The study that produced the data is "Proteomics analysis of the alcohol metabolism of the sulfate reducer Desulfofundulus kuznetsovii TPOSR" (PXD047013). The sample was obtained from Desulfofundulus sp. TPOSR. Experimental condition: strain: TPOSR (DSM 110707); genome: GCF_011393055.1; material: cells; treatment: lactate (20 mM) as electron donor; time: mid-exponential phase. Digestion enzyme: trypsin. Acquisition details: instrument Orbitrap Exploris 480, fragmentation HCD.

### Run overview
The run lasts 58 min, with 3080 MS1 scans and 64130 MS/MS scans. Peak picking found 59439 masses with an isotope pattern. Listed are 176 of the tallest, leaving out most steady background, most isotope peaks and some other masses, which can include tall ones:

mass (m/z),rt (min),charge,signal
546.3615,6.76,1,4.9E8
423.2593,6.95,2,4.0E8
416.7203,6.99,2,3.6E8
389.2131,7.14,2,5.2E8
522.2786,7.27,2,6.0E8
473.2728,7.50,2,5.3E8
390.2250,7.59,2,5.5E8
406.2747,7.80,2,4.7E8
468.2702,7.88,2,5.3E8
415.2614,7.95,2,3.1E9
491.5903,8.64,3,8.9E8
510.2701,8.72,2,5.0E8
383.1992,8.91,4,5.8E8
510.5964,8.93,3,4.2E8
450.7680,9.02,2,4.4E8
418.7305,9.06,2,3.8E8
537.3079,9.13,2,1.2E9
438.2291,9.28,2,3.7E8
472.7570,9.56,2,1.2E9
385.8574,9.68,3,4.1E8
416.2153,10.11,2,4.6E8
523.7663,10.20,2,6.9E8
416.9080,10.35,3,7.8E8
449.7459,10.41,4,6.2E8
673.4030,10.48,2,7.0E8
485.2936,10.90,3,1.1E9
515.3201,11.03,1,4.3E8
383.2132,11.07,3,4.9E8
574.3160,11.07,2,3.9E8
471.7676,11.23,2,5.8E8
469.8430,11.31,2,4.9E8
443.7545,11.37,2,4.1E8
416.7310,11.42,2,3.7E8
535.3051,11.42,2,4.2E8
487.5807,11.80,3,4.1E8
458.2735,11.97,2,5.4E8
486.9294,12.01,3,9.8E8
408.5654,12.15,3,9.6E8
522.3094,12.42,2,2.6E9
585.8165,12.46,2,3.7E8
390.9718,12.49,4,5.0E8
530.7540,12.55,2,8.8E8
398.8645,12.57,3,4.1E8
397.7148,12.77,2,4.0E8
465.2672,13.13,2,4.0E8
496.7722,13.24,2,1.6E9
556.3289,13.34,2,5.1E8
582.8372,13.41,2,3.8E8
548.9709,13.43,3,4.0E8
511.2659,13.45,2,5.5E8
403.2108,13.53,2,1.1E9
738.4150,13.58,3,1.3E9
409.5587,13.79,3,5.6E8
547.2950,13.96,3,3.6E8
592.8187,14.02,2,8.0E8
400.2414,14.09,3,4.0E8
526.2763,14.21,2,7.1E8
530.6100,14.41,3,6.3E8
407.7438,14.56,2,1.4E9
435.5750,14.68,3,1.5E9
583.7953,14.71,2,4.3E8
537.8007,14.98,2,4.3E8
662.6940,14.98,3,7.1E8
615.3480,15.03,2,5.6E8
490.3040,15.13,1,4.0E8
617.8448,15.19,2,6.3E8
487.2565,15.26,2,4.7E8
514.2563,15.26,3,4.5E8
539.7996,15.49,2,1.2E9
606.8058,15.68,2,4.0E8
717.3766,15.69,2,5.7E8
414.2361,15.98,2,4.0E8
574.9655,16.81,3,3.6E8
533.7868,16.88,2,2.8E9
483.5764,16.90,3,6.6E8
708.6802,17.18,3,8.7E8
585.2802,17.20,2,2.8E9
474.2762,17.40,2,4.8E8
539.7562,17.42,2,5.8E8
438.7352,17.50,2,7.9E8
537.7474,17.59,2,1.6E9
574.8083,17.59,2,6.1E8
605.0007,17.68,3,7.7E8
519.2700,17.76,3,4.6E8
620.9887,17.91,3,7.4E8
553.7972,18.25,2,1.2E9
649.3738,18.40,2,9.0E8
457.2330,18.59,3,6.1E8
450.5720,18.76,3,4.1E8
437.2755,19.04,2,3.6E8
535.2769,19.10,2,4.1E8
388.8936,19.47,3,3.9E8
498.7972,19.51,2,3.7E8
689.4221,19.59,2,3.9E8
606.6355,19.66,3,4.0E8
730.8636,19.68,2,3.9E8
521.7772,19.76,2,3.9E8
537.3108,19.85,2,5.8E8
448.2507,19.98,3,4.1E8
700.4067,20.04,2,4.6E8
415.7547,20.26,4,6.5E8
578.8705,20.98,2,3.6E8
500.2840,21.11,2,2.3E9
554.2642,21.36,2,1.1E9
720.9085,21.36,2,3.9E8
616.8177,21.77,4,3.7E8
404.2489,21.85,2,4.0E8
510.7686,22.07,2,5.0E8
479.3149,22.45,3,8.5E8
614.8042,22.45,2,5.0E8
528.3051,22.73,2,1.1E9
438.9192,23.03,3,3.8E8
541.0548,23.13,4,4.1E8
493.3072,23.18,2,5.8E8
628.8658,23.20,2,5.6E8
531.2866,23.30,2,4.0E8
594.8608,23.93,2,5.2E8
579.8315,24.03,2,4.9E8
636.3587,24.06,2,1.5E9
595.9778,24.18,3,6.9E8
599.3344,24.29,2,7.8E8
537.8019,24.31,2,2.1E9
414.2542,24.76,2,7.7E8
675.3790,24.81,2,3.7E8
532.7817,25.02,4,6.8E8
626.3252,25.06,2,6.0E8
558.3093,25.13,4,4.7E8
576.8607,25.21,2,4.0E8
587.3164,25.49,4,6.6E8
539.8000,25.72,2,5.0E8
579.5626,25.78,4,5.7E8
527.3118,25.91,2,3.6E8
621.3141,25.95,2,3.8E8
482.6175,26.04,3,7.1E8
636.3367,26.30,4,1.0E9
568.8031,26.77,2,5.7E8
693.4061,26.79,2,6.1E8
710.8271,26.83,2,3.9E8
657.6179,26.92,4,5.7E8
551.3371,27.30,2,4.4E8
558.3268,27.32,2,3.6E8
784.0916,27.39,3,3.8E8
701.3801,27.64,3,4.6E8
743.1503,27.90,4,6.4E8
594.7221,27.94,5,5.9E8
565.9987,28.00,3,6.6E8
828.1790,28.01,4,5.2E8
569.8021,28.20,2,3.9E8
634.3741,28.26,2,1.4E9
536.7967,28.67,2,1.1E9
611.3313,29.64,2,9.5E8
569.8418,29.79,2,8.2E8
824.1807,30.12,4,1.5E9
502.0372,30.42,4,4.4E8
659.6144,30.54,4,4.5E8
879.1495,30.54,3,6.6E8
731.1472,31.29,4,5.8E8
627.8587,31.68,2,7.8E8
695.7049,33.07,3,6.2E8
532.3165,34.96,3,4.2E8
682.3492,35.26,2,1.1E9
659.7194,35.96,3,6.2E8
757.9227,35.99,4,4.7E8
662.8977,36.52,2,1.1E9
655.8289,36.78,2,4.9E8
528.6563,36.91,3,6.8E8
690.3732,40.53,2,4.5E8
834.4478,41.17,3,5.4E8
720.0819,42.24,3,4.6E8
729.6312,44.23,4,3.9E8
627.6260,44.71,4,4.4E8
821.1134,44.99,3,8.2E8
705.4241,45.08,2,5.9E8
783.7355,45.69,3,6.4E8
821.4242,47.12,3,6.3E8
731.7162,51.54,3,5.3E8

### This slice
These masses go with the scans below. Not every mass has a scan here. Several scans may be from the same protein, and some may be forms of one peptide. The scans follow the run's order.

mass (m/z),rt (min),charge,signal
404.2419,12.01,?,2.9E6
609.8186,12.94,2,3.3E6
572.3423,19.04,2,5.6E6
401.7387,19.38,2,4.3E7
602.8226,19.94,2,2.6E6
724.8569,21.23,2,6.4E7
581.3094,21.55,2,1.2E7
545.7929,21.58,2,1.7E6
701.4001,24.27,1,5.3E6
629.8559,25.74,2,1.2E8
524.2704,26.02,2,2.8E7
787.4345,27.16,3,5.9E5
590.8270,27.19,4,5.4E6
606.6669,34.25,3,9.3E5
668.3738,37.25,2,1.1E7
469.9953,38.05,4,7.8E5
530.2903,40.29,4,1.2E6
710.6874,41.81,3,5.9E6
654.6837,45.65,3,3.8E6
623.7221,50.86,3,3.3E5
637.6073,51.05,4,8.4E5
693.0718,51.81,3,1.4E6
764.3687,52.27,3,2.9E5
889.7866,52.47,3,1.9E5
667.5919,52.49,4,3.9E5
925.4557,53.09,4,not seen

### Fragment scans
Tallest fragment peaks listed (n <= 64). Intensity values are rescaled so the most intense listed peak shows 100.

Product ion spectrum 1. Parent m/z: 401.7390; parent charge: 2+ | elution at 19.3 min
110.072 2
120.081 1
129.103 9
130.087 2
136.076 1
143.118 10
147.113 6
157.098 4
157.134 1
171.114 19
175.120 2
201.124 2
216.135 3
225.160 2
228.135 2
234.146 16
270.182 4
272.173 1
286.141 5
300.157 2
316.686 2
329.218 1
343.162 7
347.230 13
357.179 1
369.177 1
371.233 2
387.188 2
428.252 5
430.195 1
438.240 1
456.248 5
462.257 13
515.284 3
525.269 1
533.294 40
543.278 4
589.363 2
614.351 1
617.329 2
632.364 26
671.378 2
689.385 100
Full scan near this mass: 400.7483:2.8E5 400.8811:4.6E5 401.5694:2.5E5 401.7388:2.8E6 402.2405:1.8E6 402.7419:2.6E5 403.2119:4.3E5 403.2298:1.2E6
Ions assigned: 147.113: y1+; 234.146: y2+; 347.230: y3+; 462.257: y4+; 533.294: y5+; 632.364: y6+; 316.686: y6++; 689.385: y7+; 171.114: b2+; 270.182: b3+; 456.248: b5+; 129.103: y1-H2O+; 130.087: y1-NH3+; 216.135: y2-H2O+; 329.218: y3-H2O+; 515.284: y5-H2O+; 614.351: y6-H2O+; 671.378: y7-H2O+; 438.240: b5-H2O+; 143.118: a2+; 428.252: a5+; 157.098: int(GV); 201.124: int(LS); 228.135: int(GVA); 286.141: int(VAD); 300.157: int(ADL); 343.162: int(GVAD); 387.188: int(ADLS)
Putative peptide: LGVADLSK
Confidence: very high
Source protein: Glycine--tRNA ligase beta subunit (glyS, A0A1M6A5V4, Desulfofundulus thermosubterraneus)

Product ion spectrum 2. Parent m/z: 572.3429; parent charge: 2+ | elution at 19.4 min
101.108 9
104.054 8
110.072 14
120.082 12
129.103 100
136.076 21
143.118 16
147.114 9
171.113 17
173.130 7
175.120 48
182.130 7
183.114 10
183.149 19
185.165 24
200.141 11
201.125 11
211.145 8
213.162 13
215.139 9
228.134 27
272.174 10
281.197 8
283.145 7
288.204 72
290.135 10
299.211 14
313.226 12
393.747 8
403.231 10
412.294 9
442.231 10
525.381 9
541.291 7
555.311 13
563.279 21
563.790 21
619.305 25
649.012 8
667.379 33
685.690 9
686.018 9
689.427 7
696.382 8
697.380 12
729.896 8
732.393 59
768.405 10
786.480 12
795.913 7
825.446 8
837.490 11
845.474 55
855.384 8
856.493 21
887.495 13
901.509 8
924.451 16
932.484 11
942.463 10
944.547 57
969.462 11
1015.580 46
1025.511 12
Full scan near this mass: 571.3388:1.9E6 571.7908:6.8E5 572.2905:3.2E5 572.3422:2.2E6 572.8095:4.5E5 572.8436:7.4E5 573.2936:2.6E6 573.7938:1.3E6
Ions assigned: 175.120: y1+; 288.204: y2+; 403.231: y3+; 619.305: y5+; 732.393: y6+; 845.474: y7+; 944.547: y8+; 1015.580: y9+; 200.141: b2+; 299.211: b3+; 412.294: b4+; 525.381: b5+; 856.493: b8+; 182.130: b2-H2O+; 183.114: b2-NH3+; 281.197: b3-H2O+; 101.108: a1+; 143.118: int(AV-CO); 171.113: int(AV); 185.165: int(VL-CO); 213.162: int(VL); 215.139: int(LT)
Putative peptide: KAVLLTDDIR
Confidence: very high
Source protein: Predicted nucleic acid-binding protein, contains PIN domain (SAMN02745219_02625, A0A1M6JJI7, Desulfofundulus thermosubterraneus)

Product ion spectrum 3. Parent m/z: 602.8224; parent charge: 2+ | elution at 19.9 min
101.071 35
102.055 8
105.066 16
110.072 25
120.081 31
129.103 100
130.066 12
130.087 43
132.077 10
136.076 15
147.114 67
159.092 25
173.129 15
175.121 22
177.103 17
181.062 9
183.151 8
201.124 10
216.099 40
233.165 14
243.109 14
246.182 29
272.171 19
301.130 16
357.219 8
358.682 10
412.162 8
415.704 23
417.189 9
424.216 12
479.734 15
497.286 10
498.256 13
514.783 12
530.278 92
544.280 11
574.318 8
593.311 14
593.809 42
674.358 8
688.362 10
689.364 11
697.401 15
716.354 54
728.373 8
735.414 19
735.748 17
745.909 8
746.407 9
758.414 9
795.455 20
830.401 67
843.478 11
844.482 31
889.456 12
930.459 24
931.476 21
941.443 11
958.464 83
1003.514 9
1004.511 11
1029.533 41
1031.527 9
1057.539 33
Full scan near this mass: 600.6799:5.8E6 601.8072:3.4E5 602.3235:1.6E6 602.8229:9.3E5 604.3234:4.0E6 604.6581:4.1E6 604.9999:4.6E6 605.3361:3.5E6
Ions assigned: 147.114: y1+; 246.182: y2+; 674.358: y5+; 417.189: b3+; 530.278: b4+; 716.354: b5+; 358.682: b5++; 830.401: b6+; 415.704: b6++; 958.464: b7+; 479.734: b7++; 1057.539: b8+; 129.103: y1-H2O+; 130.087: y1-NH3+; 357.219: y3-NH3+; 1029.533: y8-H2O+; 941.443: b7-NH3+; 688.362: a5+; 930.459: a7+; 593.311: precursor-H2O++; 593.809: precursor-NH3++; 243.109: int(NQ); 301.130: int(WN); 101.071: immonium Q; 102.055: immonium E; 159.092: immonium W; 689.364: a5+ isotope
Putative peptide: REMIWNQVK via the M+1 peak
Confidence: very high
Source protein: Glycine--tRNA ligase beta subunit (glyS, A0A1M6A5V4, Desulfofundulus thermosubterraneus)

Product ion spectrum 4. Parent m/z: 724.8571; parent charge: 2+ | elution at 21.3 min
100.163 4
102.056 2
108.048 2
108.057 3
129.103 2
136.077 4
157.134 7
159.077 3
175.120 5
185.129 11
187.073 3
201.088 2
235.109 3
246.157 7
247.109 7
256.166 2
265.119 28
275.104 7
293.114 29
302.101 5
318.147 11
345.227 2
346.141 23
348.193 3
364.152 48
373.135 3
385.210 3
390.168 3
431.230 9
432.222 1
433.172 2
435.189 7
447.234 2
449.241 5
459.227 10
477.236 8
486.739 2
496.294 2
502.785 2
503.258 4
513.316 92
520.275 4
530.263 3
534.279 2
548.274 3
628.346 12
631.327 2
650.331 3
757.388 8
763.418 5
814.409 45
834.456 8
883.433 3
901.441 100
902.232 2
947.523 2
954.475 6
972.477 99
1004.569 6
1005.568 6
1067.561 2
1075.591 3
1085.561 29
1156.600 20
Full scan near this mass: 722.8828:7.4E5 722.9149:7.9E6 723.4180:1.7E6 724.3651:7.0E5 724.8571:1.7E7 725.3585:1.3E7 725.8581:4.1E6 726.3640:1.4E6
Ions assigned: 175.120: y1+; 246.157: y2+; 345.227: y3+; 513.316: y5+; 628.346: y6+; 757.388: y7+; 814.409: y8+; 901.441: y9+; 972.477: y10+; 486.739: y10++; 1085.561: y11+; 1156.600: y12+; 293.114: b2+; 364.152: b3+; 477.236: b4+; 548.274: b5+; 496.294: y5-NH3+; 883.433: y9-H2O+; 954.475: y10-H2O+; 1067.561: y11-H2O+; 534.279: y11-H2O++; 275.104: b2-H2O+; 346.141: b3-H2O+; 459.227: b4-H2O+; 530.263: b5-H2O+; 102.056: a1+; 265.119: a2+; 449.241: a4+; 520.275: a5+; 157.134: int(AL-CO); 159.077: int(AS); 185.129: int(AL); 187.073: int(GE); 235.109: int(YA); 256.166: int(ALA); 302.101: int(GED); 348.193: int(YAL); 136.077: immonium Y
Putative peptide: EYALASGEDPAVAR
Confidence: very high
Source protein: Glycine--tRNA ligase beta subunit (glyS, A0A1M6A5V4, Desulfofundulus thermosubterraneus)

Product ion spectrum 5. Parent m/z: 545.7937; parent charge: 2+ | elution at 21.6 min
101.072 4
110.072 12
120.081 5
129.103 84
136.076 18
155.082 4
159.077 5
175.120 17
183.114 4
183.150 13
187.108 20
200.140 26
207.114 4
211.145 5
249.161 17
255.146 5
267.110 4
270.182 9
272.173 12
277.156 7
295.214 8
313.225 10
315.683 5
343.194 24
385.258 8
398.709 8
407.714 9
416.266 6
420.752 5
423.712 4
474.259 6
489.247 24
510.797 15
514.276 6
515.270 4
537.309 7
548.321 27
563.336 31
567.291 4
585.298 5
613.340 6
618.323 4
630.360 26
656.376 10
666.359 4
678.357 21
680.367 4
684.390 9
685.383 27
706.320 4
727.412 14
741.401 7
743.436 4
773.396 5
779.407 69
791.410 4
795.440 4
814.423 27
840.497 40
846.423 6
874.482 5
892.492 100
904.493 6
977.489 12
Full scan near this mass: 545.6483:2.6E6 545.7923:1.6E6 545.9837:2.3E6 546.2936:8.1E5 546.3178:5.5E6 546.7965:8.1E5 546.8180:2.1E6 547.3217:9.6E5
Ions assigned: 175.120: y1+; 272.173: y2+; 385.258: y3+; 548.321: y4+; 685.383: y5+; 343.194: y5++; 814.423: y6+; 407.714: y6++; 977.489: y7+; 489.247: y7++; 277.156: b2+; 706.320: b5+; 255.146: y2-NH3+; 398.709: y6-H2O++; 249.161: a2+; 110.072: immonium H; 136.076: immonium Y
Putative peptide: IYEHYLPR
Confidence: high
Source protein: Glycine--tRNA ligase beta subunit (glyS, A0A1M6A5V4, Desulfofundulus thermosubterraneus)

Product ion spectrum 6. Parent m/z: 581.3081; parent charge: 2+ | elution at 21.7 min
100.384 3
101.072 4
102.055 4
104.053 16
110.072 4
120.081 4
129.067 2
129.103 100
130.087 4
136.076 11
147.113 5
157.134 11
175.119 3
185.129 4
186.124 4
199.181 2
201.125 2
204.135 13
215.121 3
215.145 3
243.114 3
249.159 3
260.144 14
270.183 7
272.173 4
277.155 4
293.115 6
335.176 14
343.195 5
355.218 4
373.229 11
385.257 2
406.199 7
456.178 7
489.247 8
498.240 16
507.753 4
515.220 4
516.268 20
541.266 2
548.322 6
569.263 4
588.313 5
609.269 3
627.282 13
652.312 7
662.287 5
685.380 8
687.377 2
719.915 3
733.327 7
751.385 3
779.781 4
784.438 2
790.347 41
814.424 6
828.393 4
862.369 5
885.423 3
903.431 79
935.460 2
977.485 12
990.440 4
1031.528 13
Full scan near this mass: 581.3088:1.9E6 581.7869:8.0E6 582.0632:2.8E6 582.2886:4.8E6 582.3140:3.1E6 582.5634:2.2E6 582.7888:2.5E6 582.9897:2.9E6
Relative to scan 5, the neutral mass is about 71.03 Da heavier. The peaks in common include scan 5's y2+, y3+, y4+, y5+, y5++, y6+, y7+ and y7++.
Ions assigned: 175.119: y1+; 272.173: y2+; 385.257: y3+; 548.322: y4+; 685.380: y5+; 343.195: y5++; 814.424: y6+; 977.485: y7+; 489.247: y7++; 185.129: b2+; 157.134: a2+; 102.055: immonium E; 110.072: immonium H; 136.076: immonium Y
Putative peptide: AIYEHYLPR
Confidence: high
Source protein: Glycine--tRNA ligase beta subunit (glyS, A0A1M6A5V4, Desulfofundulus thermosubterraneus)
Probable second peptide in the scan: MKLYEYMGK, charge 2, m/z 581.79; its peaks: 147.113: y1+; 204.135: y2+; 260.144: b2+; 335.176: y3+; 373.229: b3+; 498.240: y4+; 627.282: y5+; 790.347: y6+; 828.393: b6+; 903.431: y7+; 1031.528: y8+

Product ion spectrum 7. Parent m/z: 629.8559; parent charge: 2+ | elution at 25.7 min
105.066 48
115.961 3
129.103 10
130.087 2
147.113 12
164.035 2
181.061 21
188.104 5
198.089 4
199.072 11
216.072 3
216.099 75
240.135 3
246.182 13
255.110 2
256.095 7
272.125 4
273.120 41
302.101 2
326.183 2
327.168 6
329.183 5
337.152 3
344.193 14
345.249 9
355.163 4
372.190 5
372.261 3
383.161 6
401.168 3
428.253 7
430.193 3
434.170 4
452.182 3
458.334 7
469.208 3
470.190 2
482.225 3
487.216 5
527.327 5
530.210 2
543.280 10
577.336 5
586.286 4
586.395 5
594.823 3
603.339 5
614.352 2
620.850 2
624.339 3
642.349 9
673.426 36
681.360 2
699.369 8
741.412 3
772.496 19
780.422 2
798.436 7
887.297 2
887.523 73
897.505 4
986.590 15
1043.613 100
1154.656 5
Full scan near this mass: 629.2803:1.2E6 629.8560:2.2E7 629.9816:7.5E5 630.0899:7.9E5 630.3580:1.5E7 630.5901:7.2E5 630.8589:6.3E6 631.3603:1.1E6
Ions assigned: 147.113: y1+; 246.182: y2+; 345.249: y3+; 458.334: y4+; 586.395: y5+; 673.426: y6+; 772.496: y7+; 887.523: y8+; 986.590: y9+; 1043.613: y10+; 216.099: b2+; 273.120: b3+; 372.190: b4+; 487.216: b5+; 586.286: b6+; 129.103: y1-H2O+; 130.087: y1-NH3+; 1154.656: y11-NH3+; 577.336: y11-H2O++; 198.089: b2-H2O+; 199.072: b2-NH3+; 255.110: b3-H2O+; 256.095: b3-NH3+; 355.163: b4-NH3+; 469.208: b5-H2O+; 470.190: b5-NH3+; 188.104: a2+; 344.193: a4+; 620.850: precursor-H2O++; 272.125: int(GVD); 329.183: int(SQL); 428.253: int(VSQL); 430.193: int(DVSQ)
Putative peptide: SQGVDVSQLVVK
Confidence: very high
Source protein: Glycine--tRNA ligase beta subunit (glyS, A0A1M6A5V4, Desulfofundulus thermosubterraneus)

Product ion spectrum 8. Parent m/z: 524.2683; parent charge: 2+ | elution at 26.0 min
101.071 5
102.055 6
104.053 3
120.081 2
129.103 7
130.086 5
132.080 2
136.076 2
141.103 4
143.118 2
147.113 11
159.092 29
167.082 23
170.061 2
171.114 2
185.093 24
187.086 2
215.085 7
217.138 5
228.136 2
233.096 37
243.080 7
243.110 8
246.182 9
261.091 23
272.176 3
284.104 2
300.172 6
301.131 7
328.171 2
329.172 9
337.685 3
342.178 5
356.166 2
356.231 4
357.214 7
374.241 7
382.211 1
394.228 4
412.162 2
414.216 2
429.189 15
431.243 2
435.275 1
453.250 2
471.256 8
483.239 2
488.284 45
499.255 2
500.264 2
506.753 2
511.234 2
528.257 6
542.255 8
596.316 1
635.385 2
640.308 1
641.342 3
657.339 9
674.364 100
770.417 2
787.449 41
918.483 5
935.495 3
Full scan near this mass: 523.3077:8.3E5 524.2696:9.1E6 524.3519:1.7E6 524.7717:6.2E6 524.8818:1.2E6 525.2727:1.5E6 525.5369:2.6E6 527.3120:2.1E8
Ions assigned: 147.113: y1+; 246.182: y2+; 374.241: y3+; 488.284: y4+; 674.364: y5+; 337.685: y5++; 787.449: y6+; 394.228: y6++; 918.483: y7+; 261.091: b2+; 129.103: y1-H2O+; 130.086: y1-NH3+; 356.231: y3-H2O+; 357.214: y3-NH3+; 471.256: y4-NH3+; 657.339: y5-NH3+; 329.172: y5-NH3++; 770.417: y6-NH3+; 243.080: b2-H2O+; 356.166: b3-H2O+; 102.055: a1+; 233.096: a2+; 228.136: int(QV); 243.110: int(NQ); 272.176: int(IW-CO); 300.172: int(IW); 301.131: int(WN); 342.178: int(NQV); 414.216: int(IWN); 429.189: int(WNQ); 528.257: int(WNQV); 101.071: immonium Q; 104.053: immonium M; 159.092: immonium W
Putative peptide: EMIWNQVK
Confidence: very high
Source protein: Glycine--tRNA ligase beta subunit (glyS, A0A1M6A5V4, Desulfofundulus thermosubterraneus)

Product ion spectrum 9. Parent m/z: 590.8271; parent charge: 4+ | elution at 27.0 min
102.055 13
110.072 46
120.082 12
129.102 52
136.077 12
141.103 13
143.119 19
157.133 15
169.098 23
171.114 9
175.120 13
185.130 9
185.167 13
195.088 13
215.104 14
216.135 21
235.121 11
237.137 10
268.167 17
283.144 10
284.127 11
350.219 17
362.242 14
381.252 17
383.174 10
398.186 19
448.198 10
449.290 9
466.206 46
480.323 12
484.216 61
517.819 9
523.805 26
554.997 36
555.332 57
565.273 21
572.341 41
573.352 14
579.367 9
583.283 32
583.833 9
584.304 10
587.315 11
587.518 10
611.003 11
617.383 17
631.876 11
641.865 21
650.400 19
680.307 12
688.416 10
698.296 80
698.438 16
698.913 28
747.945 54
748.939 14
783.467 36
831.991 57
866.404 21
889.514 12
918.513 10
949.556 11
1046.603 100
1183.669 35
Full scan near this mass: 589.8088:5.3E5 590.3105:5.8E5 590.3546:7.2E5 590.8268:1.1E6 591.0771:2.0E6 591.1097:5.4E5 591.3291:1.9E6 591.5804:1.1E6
Ions assigned: 579.367: y4+; 650.400: y5+; 949.556: y8+; 1046.603: y9+; 523.805: y9++; 1183.669: y10+; 641.865: y11++; 747.945: y13++; 783.467: y14++; 831.991: y15++; 554.997: y15+++; 889.514: y16++; 195.088: b2+; 383.174: b4+; 484.216: b5+; 583.283: b6+; 398.186: b8++; 866.404: b9+; 129.102: y1-H2O+; 466.206: b5-H2O+; 565.273: b6-H2O+; 283.144: b6-H2O++; 680.307: b7-H2O+; 141.103: int(PA-CO); 143.119: int(AV-CO); 157.133: int(AL-CO); 169.098: int(PA); 171.114: int(AV); 185.130: int(AL); 215.104: int(VD); 235.121: int(HP); 237.137: int(VH); 268.167: int(PAV); 284.127: int(DPA); 350.219: int(LVH); 381.252: int(PAVL); 449.290: int(VLVH); 480.323: int(PAVLV); 617.383: int(PAVLVH); 102.055: immonium E; 110.072: immonium H; 136.077: immonium Y; 555.332: y15+++ isotope
Putative peptide: HGSTTVDPAVLVHPAEVALYK(fo)K
Confidence: moderate
Competing matches: HGSTTVDPAVLVHPAEVALYKK(fo) - very low
Localization is not certain.
Source protein: Glycine--tRNA ligase beta subunit (glyS, A0A1M6A5V4, Desulfofundulus thermosubterraneus), if the peptide is right

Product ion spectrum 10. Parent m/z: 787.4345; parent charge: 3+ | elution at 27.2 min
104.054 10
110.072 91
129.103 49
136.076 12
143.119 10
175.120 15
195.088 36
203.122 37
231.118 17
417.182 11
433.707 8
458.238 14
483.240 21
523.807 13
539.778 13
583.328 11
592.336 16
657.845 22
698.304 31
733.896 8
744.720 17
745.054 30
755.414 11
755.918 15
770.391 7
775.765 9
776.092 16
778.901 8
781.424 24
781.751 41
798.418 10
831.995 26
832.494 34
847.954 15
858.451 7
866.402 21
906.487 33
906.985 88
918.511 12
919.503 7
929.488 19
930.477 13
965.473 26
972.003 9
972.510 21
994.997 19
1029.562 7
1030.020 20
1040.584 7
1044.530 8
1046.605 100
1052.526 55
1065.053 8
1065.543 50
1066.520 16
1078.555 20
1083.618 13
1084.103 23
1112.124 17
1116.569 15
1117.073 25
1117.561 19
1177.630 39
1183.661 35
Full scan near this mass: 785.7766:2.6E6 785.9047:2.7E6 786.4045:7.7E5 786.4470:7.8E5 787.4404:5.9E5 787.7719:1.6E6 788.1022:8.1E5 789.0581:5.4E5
Ions assigned: none
Putative peptide: not identified

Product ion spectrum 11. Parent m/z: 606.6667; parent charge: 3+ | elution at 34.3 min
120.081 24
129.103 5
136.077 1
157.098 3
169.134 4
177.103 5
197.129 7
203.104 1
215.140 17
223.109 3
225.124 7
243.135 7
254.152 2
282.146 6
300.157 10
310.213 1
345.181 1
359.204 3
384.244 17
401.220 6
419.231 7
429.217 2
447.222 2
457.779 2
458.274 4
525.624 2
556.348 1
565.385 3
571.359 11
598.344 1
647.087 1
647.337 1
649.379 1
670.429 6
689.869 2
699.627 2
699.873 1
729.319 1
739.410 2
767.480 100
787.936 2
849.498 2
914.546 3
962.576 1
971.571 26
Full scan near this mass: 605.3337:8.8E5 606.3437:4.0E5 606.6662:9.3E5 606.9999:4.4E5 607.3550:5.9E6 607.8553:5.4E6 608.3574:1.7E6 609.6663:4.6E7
Ions assigned: 649.379: y5+; 849.498: y7+; 962.576: y8+; 689.869: y12++; 739.410: y13++; 787.936: y14++; 525.624: y14+++; 157.098: b2+; 129.103: a2+; 120.081: immonium F
Putative peptide: GVSPVDDSVLSLAFQRK
Confidence: high
Source protein: Predicted nucleic acid-binding protein, contains PIN domain (SAMN02745219_02625, A0A1M6JJI7, Desulfofundulus thermosubterraneus)

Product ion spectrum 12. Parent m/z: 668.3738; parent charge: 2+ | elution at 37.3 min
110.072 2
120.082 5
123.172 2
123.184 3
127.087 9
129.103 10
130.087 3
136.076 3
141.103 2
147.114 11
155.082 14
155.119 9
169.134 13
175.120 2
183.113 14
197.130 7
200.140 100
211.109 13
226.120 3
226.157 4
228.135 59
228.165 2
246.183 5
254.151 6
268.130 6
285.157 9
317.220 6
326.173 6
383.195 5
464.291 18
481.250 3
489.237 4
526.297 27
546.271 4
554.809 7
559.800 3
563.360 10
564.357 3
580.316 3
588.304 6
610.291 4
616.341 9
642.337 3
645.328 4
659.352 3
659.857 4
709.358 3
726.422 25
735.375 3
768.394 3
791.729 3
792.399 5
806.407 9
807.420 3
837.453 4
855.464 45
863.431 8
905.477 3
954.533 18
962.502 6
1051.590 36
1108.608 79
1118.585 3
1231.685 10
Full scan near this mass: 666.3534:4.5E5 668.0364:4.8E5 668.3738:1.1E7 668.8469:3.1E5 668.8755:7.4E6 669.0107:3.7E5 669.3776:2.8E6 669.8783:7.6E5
Ions assigned: 147.114: y1+; 246.183: y2+; 317.220: y3+; 464.291: y4+; 563.360: y5+; 726.422: y6+; 855.464: y7+; 954.533: y8+; 1051.590: y9+; 526.297: y9++; 1108.608: y10+; 554.809: y10++; 228.135: b2+; 285.157: b3+; 129.103: y1-H2O+; 130.087: y1-NH3+; 837.453: y7-H2O+; 211.109: b2-NH3+; 268.130: b3-NH3+; 200.140: a2+; 659.857: precursor-NH3++; 127.087: int(GP-CO); 155.082: int(GP); 169.134: int(PV-CO); 197.130: int(PV); 254.151: int(GPV); 326.173: int(PVE); 383.195: int(GPVE); 481.250: int(YVFA); 489.237: int(PVEY); 588.304: int(PVEYV); 735.375: int(PVEYVF); 120.082: immonium F; 136.076: immonium Y
Putative peptide: NLGPVEYVFAVK
Confidence: very high
Source protein: Glycine--tRNA ligase beta subunit (glyS, A0A1M6A5V4, Desulfofundulus thermosubterraneus)

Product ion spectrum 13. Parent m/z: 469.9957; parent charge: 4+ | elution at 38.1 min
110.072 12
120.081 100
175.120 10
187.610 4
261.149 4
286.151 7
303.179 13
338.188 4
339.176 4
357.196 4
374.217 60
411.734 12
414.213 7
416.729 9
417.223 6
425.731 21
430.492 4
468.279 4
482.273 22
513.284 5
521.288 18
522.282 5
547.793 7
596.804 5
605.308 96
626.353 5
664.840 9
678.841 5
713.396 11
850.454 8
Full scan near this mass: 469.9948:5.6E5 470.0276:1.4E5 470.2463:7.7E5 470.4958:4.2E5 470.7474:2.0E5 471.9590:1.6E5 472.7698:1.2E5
Ions assigned: 175.120: y1+; 303.179: y2+; 374.217: y3+; 187.610: y3++; 521.288: y4+; 261.149: y4++; 286.151: b2+; 414.213: b3+; 513.284: b4+; 626.353: b5+; 713.396: b6+; 357.196: b6++; 850.454: b7+; 425.731: b7++; 482.273: b8++; 547.793: b9++; 605.308: b10++; 678.841: b11++; 416.729: b7-H2O++; 417.223: b7-NH3++; 596.804: b10-NH3++; 110.072: immonium H; 120.081: immonium F
Putative peptide: REQVISHLMDFFAQR
Confidence: very high
Source protein: Glycine--tRNA ligase beta subunit (glyS, A0A1M6A5V4, Desulfofundulus thermosubterraneus)

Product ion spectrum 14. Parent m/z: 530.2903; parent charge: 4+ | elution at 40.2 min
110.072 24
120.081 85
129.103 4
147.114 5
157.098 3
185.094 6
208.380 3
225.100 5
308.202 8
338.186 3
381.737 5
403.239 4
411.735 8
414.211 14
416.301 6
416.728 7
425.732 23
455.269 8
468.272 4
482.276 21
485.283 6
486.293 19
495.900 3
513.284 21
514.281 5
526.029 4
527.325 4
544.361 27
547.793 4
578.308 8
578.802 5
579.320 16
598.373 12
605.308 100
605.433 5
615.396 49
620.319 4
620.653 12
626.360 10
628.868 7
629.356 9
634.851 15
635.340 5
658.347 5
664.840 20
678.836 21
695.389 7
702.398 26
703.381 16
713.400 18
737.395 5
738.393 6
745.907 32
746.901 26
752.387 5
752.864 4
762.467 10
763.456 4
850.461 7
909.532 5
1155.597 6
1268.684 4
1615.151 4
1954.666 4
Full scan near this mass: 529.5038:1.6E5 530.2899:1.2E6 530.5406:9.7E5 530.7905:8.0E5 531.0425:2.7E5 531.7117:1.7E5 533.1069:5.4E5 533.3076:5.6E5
Relative to scan 13, this peptide measures about 241.18 Da heavier. Recurring here: that scan's b5+, b6+, b7+, b7++, b8++, b9++, b10++ and b11++. Moved by the same mass, divided by the ion's charge: scan 13's y1+ to 416.301 (y3+ here), y2+ to 544.361 (y4+ here), y3+ to 615.396 (y5+ here), y3++ to 308.202 (y5++ here), y4+ to 762.467 (y6+ here).
Ions assigned: 147.114: y1+; 416.301: y3+; 544.361: y4+; 615.396: y5+; 308.202: y5++; 762.467: y6+; 381.737: y6++; 909.532: y7+; 455.269: y7++; 1155.597: y9+; 578.308: y9++; 1268.684: y10+; 634.851: y10++; 703.381: y11++; 746.901: y12++; 414.211: b3+; 513.284: b4+; 626.360: b5+; 713.400: b6+; 850.461: b7+; 425.732: b7++; 482.276: b8++; 547.793: b9++; 605.308: b10++; 678.836: b11++; 752.387: b12++; 620.319: b15+++; 129.103: y1-H2O+; 527.325: y4-NH3+; 598.373: y5-NH3+; 738.393: y12-NH3++; 695.389: b6-H2O+; 416.728: b7-H2O++; 485.283: a4+; 526.029: precursor-NH3++++; 225.100: int(SH); 338.186: int(ISH); 110.072: immonium H; 120.081: immonium F
Putative peptide: REQVISHLMDFFAQRLK
Confidence: very high
Source protein: Glycine--tRNA ligase beta subunit (glyS, A0A1M6A5V4, Desulfofundulus thermosubterraneus)

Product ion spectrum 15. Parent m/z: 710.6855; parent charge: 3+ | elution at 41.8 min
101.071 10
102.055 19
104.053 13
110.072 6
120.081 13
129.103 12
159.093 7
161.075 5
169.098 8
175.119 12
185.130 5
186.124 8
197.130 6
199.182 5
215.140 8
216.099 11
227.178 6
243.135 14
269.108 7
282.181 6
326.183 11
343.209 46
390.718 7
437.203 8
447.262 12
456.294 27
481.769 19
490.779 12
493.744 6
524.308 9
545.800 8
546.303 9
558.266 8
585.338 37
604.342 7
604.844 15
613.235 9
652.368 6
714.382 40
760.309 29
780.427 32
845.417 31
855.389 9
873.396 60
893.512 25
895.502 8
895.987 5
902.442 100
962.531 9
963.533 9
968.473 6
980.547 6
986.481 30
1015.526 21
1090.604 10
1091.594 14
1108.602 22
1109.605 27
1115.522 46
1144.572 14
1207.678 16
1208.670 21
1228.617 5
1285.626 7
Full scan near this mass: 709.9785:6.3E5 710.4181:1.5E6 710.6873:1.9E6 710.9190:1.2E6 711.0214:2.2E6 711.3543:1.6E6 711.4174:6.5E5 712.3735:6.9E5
Ions assigned: 175.119: y1+; 343.209: y3+; 456.294: y4+; 585.338: y5+; 714.382: y6+; 845.417: y7+; 902.442: y8+; 1015.526: y9+; 1144.572: y10+; 269.108: b2+; 613.235: b5+; 760.309: b6+; 873.396: b7+; 437.203: b7++; 986.481: b8+; 493.744: b8++; 1115.522: b9+; 558.266: b9++; 1228.617: b10+; 1285.626: b11+; 326.183: y3-NH3+; 855.389: b7-H2O+; 968.473: b8-H2O+; 169.098: int(PA); 199.182: int(LL-CO); 215.140: int(LE-CO); 227.178: int(LL); 243.135: int(LE); 282.181: int(IPA); 101.071: immonium Q; 102.055: immonium E; 104.053: immonium M; 110.072: immonium H; 120.081: immonium F
Putative peptide: MHTQDFLLEIGMEEIPAR
Confidence: very high
Source protein: Glycine--tRNA ligase beta subunit (glyS, A0A1M6A5V4, Desulfofundulus thermosubterraneus)

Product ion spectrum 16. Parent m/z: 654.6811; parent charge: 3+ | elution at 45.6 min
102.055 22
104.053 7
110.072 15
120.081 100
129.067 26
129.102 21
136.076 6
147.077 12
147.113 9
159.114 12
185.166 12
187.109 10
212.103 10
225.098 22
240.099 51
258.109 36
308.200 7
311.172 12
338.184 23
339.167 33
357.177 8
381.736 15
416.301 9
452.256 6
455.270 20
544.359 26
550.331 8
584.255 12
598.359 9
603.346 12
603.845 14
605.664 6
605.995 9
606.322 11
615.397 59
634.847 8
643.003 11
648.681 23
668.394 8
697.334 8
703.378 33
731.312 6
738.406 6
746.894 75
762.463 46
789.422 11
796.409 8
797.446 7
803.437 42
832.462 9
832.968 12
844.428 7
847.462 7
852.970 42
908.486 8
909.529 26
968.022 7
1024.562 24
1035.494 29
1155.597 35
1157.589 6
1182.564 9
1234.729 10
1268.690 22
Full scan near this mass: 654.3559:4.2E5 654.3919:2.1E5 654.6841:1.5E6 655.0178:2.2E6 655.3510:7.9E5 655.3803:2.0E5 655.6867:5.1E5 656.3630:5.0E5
Relative to scan 14, the neutral mass is about 156.11 Da lighter. The peaks in common include that scan's y6++, y7+, y7++, y9+, y10+, y10++, y11++ and y12++. Moved by the same mass: scan 14's b4+ to 357.177 (b3+ here).
Ions assigned: 147.113: y1+; 416.301: y3+; 544.359: y4+; 615.397: y5+; 308.200: y5++; 762.463: y6+; 381.736: y6++; 909.529: y7+; 455.270: y7++; 1024.562: y8+; 1155.597: y9+; 1268.690: y10+; 634.847: y10++; 703.378: y11++; 746.894: y12++; 803.437: y13++; 852.970: y14++; 258.109: b2+; 357.177: b3+; 129.102: y1-H2O+; 908.486: y15-NH3++; 240.099: b2-H2O+; 339.167: b3-H2O+; 452.256: b4-H2O+; 789.422: b7-H2O+; 1035.494: b9-H2O+; 1182.564: b10-H2O+; 102.055: a1+; 648.681: precursor-H2O+++; 225.098: int(SH); 338.184: int(ISH); 104.053: immonium M; 110.072: immonium H; 120.081: immonium F
Putative peptide: EQVISHLMDFFAQRLK
Confidence: very high
Source protein: Glycine--tRNA ligase beta subunit (glyS, A0A1M6A5V4, Desulfofundulus thermosubterraneus)

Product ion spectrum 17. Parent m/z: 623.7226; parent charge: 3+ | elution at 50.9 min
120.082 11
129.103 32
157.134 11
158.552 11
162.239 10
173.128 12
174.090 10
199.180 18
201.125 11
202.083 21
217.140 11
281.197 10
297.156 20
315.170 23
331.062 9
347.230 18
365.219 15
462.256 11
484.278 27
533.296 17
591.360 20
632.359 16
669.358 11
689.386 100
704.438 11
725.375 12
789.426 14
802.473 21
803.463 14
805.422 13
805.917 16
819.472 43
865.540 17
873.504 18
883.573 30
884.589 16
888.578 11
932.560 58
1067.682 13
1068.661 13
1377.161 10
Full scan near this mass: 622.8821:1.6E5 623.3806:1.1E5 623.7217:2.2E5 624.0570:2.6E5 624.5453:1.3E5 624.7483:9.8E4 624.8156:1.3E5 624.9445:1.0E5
Compared with scan 1, this peptide measures about 1066.68 Da heavier. Shared peaks include scan 1's y3+, y4+, y5+, y6+ and y7+.
Ions assigned: 347.230: y3+; 462.256: y4+; 533.296: y5+; 632.359: y6+; 689.386: y7+; 802.473: y8+; 873.504: y9+; 201.125: b2+; 883.573: b9+; 1067.682: b11+; 704.438: b15++; 129.103: y1-H2O+; 865.540: b9-H2O+; 173.128: a2+
Putative peptide: LSLLKGVATLALGVADLSK
Confidence: very high
Source protein: Glycine--tRNA ligase beta subunit (glyS, A0A1M6A5V4, Desulfofundulus thermosubterraneus)

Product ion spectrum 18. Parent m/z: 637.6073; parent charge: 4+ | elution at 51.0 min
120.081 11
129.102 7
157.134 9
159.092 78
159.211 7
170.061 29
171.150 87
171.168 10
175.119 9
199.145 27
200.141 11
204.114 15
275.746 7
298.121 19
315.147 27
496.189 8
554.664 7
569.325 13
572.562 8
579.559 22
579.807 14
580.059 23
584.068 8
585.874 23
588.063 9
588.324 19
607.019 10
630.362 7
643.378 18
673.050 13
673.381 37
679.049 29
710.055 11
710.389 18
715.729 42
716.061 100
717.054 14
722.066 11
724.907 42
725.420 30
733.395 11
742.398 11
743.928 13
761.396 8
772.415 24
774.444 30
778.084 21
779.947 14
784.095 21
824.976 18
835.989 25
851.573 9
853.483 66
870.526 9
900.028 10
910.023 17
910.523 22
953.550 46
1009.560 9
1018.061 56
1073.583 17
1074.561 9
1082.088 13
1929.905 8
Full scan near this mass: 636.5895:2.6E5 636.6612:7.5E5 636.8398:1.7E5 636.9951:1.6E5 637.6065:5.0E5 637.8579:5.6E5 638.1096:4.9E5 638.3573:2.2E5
Ions assigned: 175.119: y1+; 585.874: y10++; 643.378: y11++; 724.907: y12++; 774.444: y13++; 824.976: y14++; 853.483: y15++; 569.325: y15+++; 910.023: y16++; 607.019: y16+++; 953.550: y17++; 1018.061: y18++; 679.049: y18+++; 1082.088: y19++; 199.145: b2+; 1009.560: y18-NH3++; 1073.583: y19-NH3++; 171.150: a2+; 315.147: int(WQ); 159.092: immonium W; 910.523: y16++ isotope
Putative peptide: VVWQESLGTVYDKVERLIGLSR
Confidence: very high
Source protein: Glycine--tRNA ligase beta subunit (glyS, A0A1M6A5V4, Desulfofundulus thermosubterraneus)

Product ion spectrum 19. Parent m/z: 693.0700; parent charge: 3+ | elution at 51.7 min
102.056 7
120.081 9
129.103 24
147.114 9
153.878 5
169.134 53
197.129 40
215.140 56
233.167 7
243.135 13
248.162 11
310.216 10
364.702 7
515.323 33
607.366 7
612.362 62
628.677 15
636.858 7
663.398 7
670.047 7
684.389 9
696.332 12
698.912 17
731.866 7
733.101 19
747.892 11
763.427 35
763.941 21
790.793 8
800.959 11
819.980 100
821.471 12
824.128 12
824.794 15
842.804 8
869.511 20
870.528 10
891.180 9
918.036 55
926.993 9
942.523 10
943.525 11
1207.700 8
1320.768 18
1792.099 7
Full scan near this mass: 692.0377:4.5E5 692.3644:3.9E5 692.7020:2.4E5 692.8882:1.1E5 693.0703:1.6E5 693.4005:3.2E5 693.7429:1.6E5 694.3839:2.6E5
Ions assigned: 147.114: y1+; 248.162: y2+; 515.323: y5+; 663.398: y12++; 698.912: y13++; 763.427: y14++; 819.980: y15++; 869.511: y16++; 918.036: y17++; 612.362: y17+++; 243.135: b2+; 1320.768: b12+; 129.103: y1-H2O+; 821.471: b15-H2O++; 102.056: a1+; 215.140: a2+; 169.134: int(PV-CO); 197.129: int(PV); 310.216: int(IPV)
Putative peptide: EIPVLEALARVEEIPGLTK
Confidence: very high
Source protein: ATP-dependent DNA helicase (SAMN02745219_02421, A0A1M6IUB1, Desulfofundulus thermosubterraneus)

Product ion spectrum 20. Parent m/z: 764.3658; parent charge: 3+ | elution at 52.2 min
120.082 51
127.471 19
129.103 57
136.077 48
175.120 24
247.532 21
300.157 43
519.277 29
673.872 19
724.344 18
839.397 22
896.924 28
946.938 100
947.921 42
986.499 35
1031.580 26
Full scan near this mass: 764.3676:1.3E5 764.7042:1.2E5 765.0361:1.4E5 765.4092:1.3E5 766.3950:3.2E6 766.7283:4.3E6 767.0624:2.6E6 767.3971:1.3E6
Ions assigned: 175.120: y1+; 519.277: y5+; 986.499: y9+; 724.344: y12++; 839.397: y14++; 946.938: y16++; 300.157: b3+; 120.082: immonium F; 136.077: immonium Y
Putative peptide: ADLVTNMVYEFPELQGVMGR and a sodium ion in place of a proton (+21.982 Da), position not fixed by the fragments
Confidence: low
Source protein: Glycine--tRNA ligase beta subunit (glyS, A0A1M6A5V4, Desulfofundulus thermosubterraneus), if the peptide is right

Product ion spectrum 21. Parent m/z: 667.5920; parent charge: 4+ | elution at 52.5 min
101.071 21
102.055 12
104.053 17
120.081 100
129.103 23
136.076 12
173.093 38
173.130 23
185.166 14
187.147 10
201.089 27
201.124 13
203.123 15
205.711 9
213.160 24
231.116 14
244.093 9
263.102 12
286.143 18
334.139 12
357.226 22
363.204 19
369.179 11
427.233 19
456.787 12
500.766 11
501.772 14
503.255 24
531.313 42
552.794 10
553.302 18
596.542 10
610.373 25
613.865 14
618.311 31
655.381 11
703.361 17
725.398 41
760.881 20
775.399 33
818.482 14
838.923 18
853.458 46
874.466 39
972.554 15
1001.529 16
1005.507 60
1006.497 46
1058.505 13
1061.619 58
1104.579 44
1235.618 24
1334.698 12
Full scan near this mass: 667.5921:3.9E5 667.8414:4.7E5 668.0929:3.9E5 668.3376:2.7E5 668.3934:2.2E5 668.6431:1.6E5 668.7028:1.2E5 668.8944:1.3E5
Ions assigned: 775.399: y6+; 874.466: y7+; 1005.507: y8+; 503.255: y8++; 1104.579: y9+; 552.794: y9++; 1235.618: y10+; 618.311: y10++; 1334.698: y11+; 703.361: y12++; 760.881: y13++; 201.124: b2+; 357.226: b3+; 610.373: b6+; 725.398: b7+; 363.204: b7++; 853.458: b8+; 427.233: b8++; 500.766: b9++; 173.130: a2+; 203.123: int(VM-CO); 231.116: int(VM); 244.093: int(DQ); 263.102: int(FD); 286.143: int(DAV); 334.139: int(FDA); 369.179: int(PGVD); 101.071: immonium Q; 102.055: immonium E; 104.053: immonium M; 120.081: immonium F
Putative peptide: SLRPGVDQFFDAVMVMVDDEKIR
Confidence: very high
Source protein: Glycine--tRNA ligase beta subunit (glyS, A0A1M6A5V4, Desulfofundulus thermosubterraneus)

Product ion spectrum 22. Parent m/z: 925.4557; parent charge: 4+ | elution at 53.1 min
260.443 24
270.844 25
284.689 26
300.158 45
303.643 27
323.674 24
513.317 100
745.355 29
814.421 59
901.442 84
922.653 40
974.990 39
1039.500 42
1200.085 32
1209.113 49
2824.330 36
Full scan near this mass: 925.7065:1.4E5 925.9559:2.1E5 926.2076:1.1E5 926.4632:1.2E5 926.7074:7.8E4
Relative to scan 4, this peptide measures about 2250.09 Da heavier. The peaks in common include that scan's y5+, y8+ and y9+.
Ions assigned: 513.317: y5+; 814.421: y8+; 901.442: y9+; 974.990: y19++; 300.158: b3+; 745.355: b7+; 1200.085: y23-NH3++
Putative peptide: ADLVTNMVYEFPELQGVMGREYALASGEDPAVAR
Confidence: low
Source protein: Glycine--tRNA ligase beta subunit (glyS, A0A1M6A5V4, Desulfofundulus thermosubterraneus), if the peptide is right

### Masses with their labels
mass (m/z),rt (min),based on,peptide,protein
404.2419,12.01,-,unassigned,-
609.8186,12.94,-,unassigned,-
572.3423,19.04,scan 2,KAVLLTDDIR,"Predicted nucleic acid-binding protein, contains PIN domain (A0A1M6JJI7)"
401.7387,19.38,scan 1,LGVADLSK,glyS
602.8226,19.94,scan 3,REMIWNQVK via the M+1 peak,glyS
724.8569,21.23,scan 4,EYALASGEDPAVAR,glyS
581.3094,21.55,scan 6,AIYEHYLPR,glyS
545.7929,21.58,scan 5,IYEHYLPR,glyS
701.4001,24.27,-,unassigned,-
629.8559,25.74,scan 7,SQGVDVSQLVVK,glyS
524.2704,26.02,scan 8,EMIWNQVK,glyS
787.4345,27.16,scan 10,unassigned,-
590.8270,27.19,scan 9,HGSTTVDPAVLVHPAEVALYK(fo)K (uncertain),"glyS, if the peptide is right"
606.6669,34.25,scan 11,GVSPVDDSVLSLAFQRK,"Predicted nucleic acid-binding protein, contains PIN domain (A0A1M6JJI7)"
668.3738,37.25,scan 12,NLGPVEYVFAVK,glyS
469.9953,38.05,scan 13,REQVISHLMDFFAQR,glyS
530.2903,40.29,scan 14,REQVISHLMDFFAQRLK,glyS
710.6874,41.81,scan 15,MHTQDFLLEIGMEEIPAR,glyS
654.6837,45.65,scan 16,EQVISHLMDFFAQRLK,glyS
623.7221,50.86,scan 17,LSLLKGVATLALGVADLSK,glyS
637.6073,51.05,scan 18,VVWQESLGTVYDKVERLIGLSR,glyS
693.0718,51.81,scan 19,EIPVLEALARVEEIPGLTK,ATP-dependent DNA helicase (A0A1M6IUB1)
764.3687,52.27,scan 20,ADLVTNMVYEFPELQGVMGR + a sodium ion in place of a proton (+21.982 Da) (site open) (only a guess),"glyS, if the peptide is right"
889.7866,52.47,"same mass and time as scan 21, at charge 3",SLRPGVDQFFDAVMVMVDDEKIR,glyS
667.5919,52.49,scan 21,SLRPGVDQFFDAVMVMVDDEKIR,glyS
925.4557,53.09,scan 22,ADLVTNMVYEFPELQGVMGREYALASGEDPAVAR (uncertain),"glyS, if the peptide is right"

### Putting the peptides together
- Scans 1, 3, 4, 5, 6, 7, 8, 12, 13, 14, 15, 16, 17, 18 and 21: 15 peptides of Glycine--tRNA ligase beta subunit (glyS, A0A1M6A5V4, Desulfofundulus thermosubterraneus). These scans cover residues 1-18, 97-120, 222-230, 351-372, 417-439, 523-539, 646-668 and 672-690 of its 701 residues. Scans 9, 20 and 22 may belong here too.
- Scans 2 and 11: 2 peptides of Predicted nucleic acid-binding protein, contains PIN domain (SAMN02745219_02625, A0A1M6JJI7, Desulfofundulus thermosubterraneus). These scans cover residues 83-108 of its 167 residues.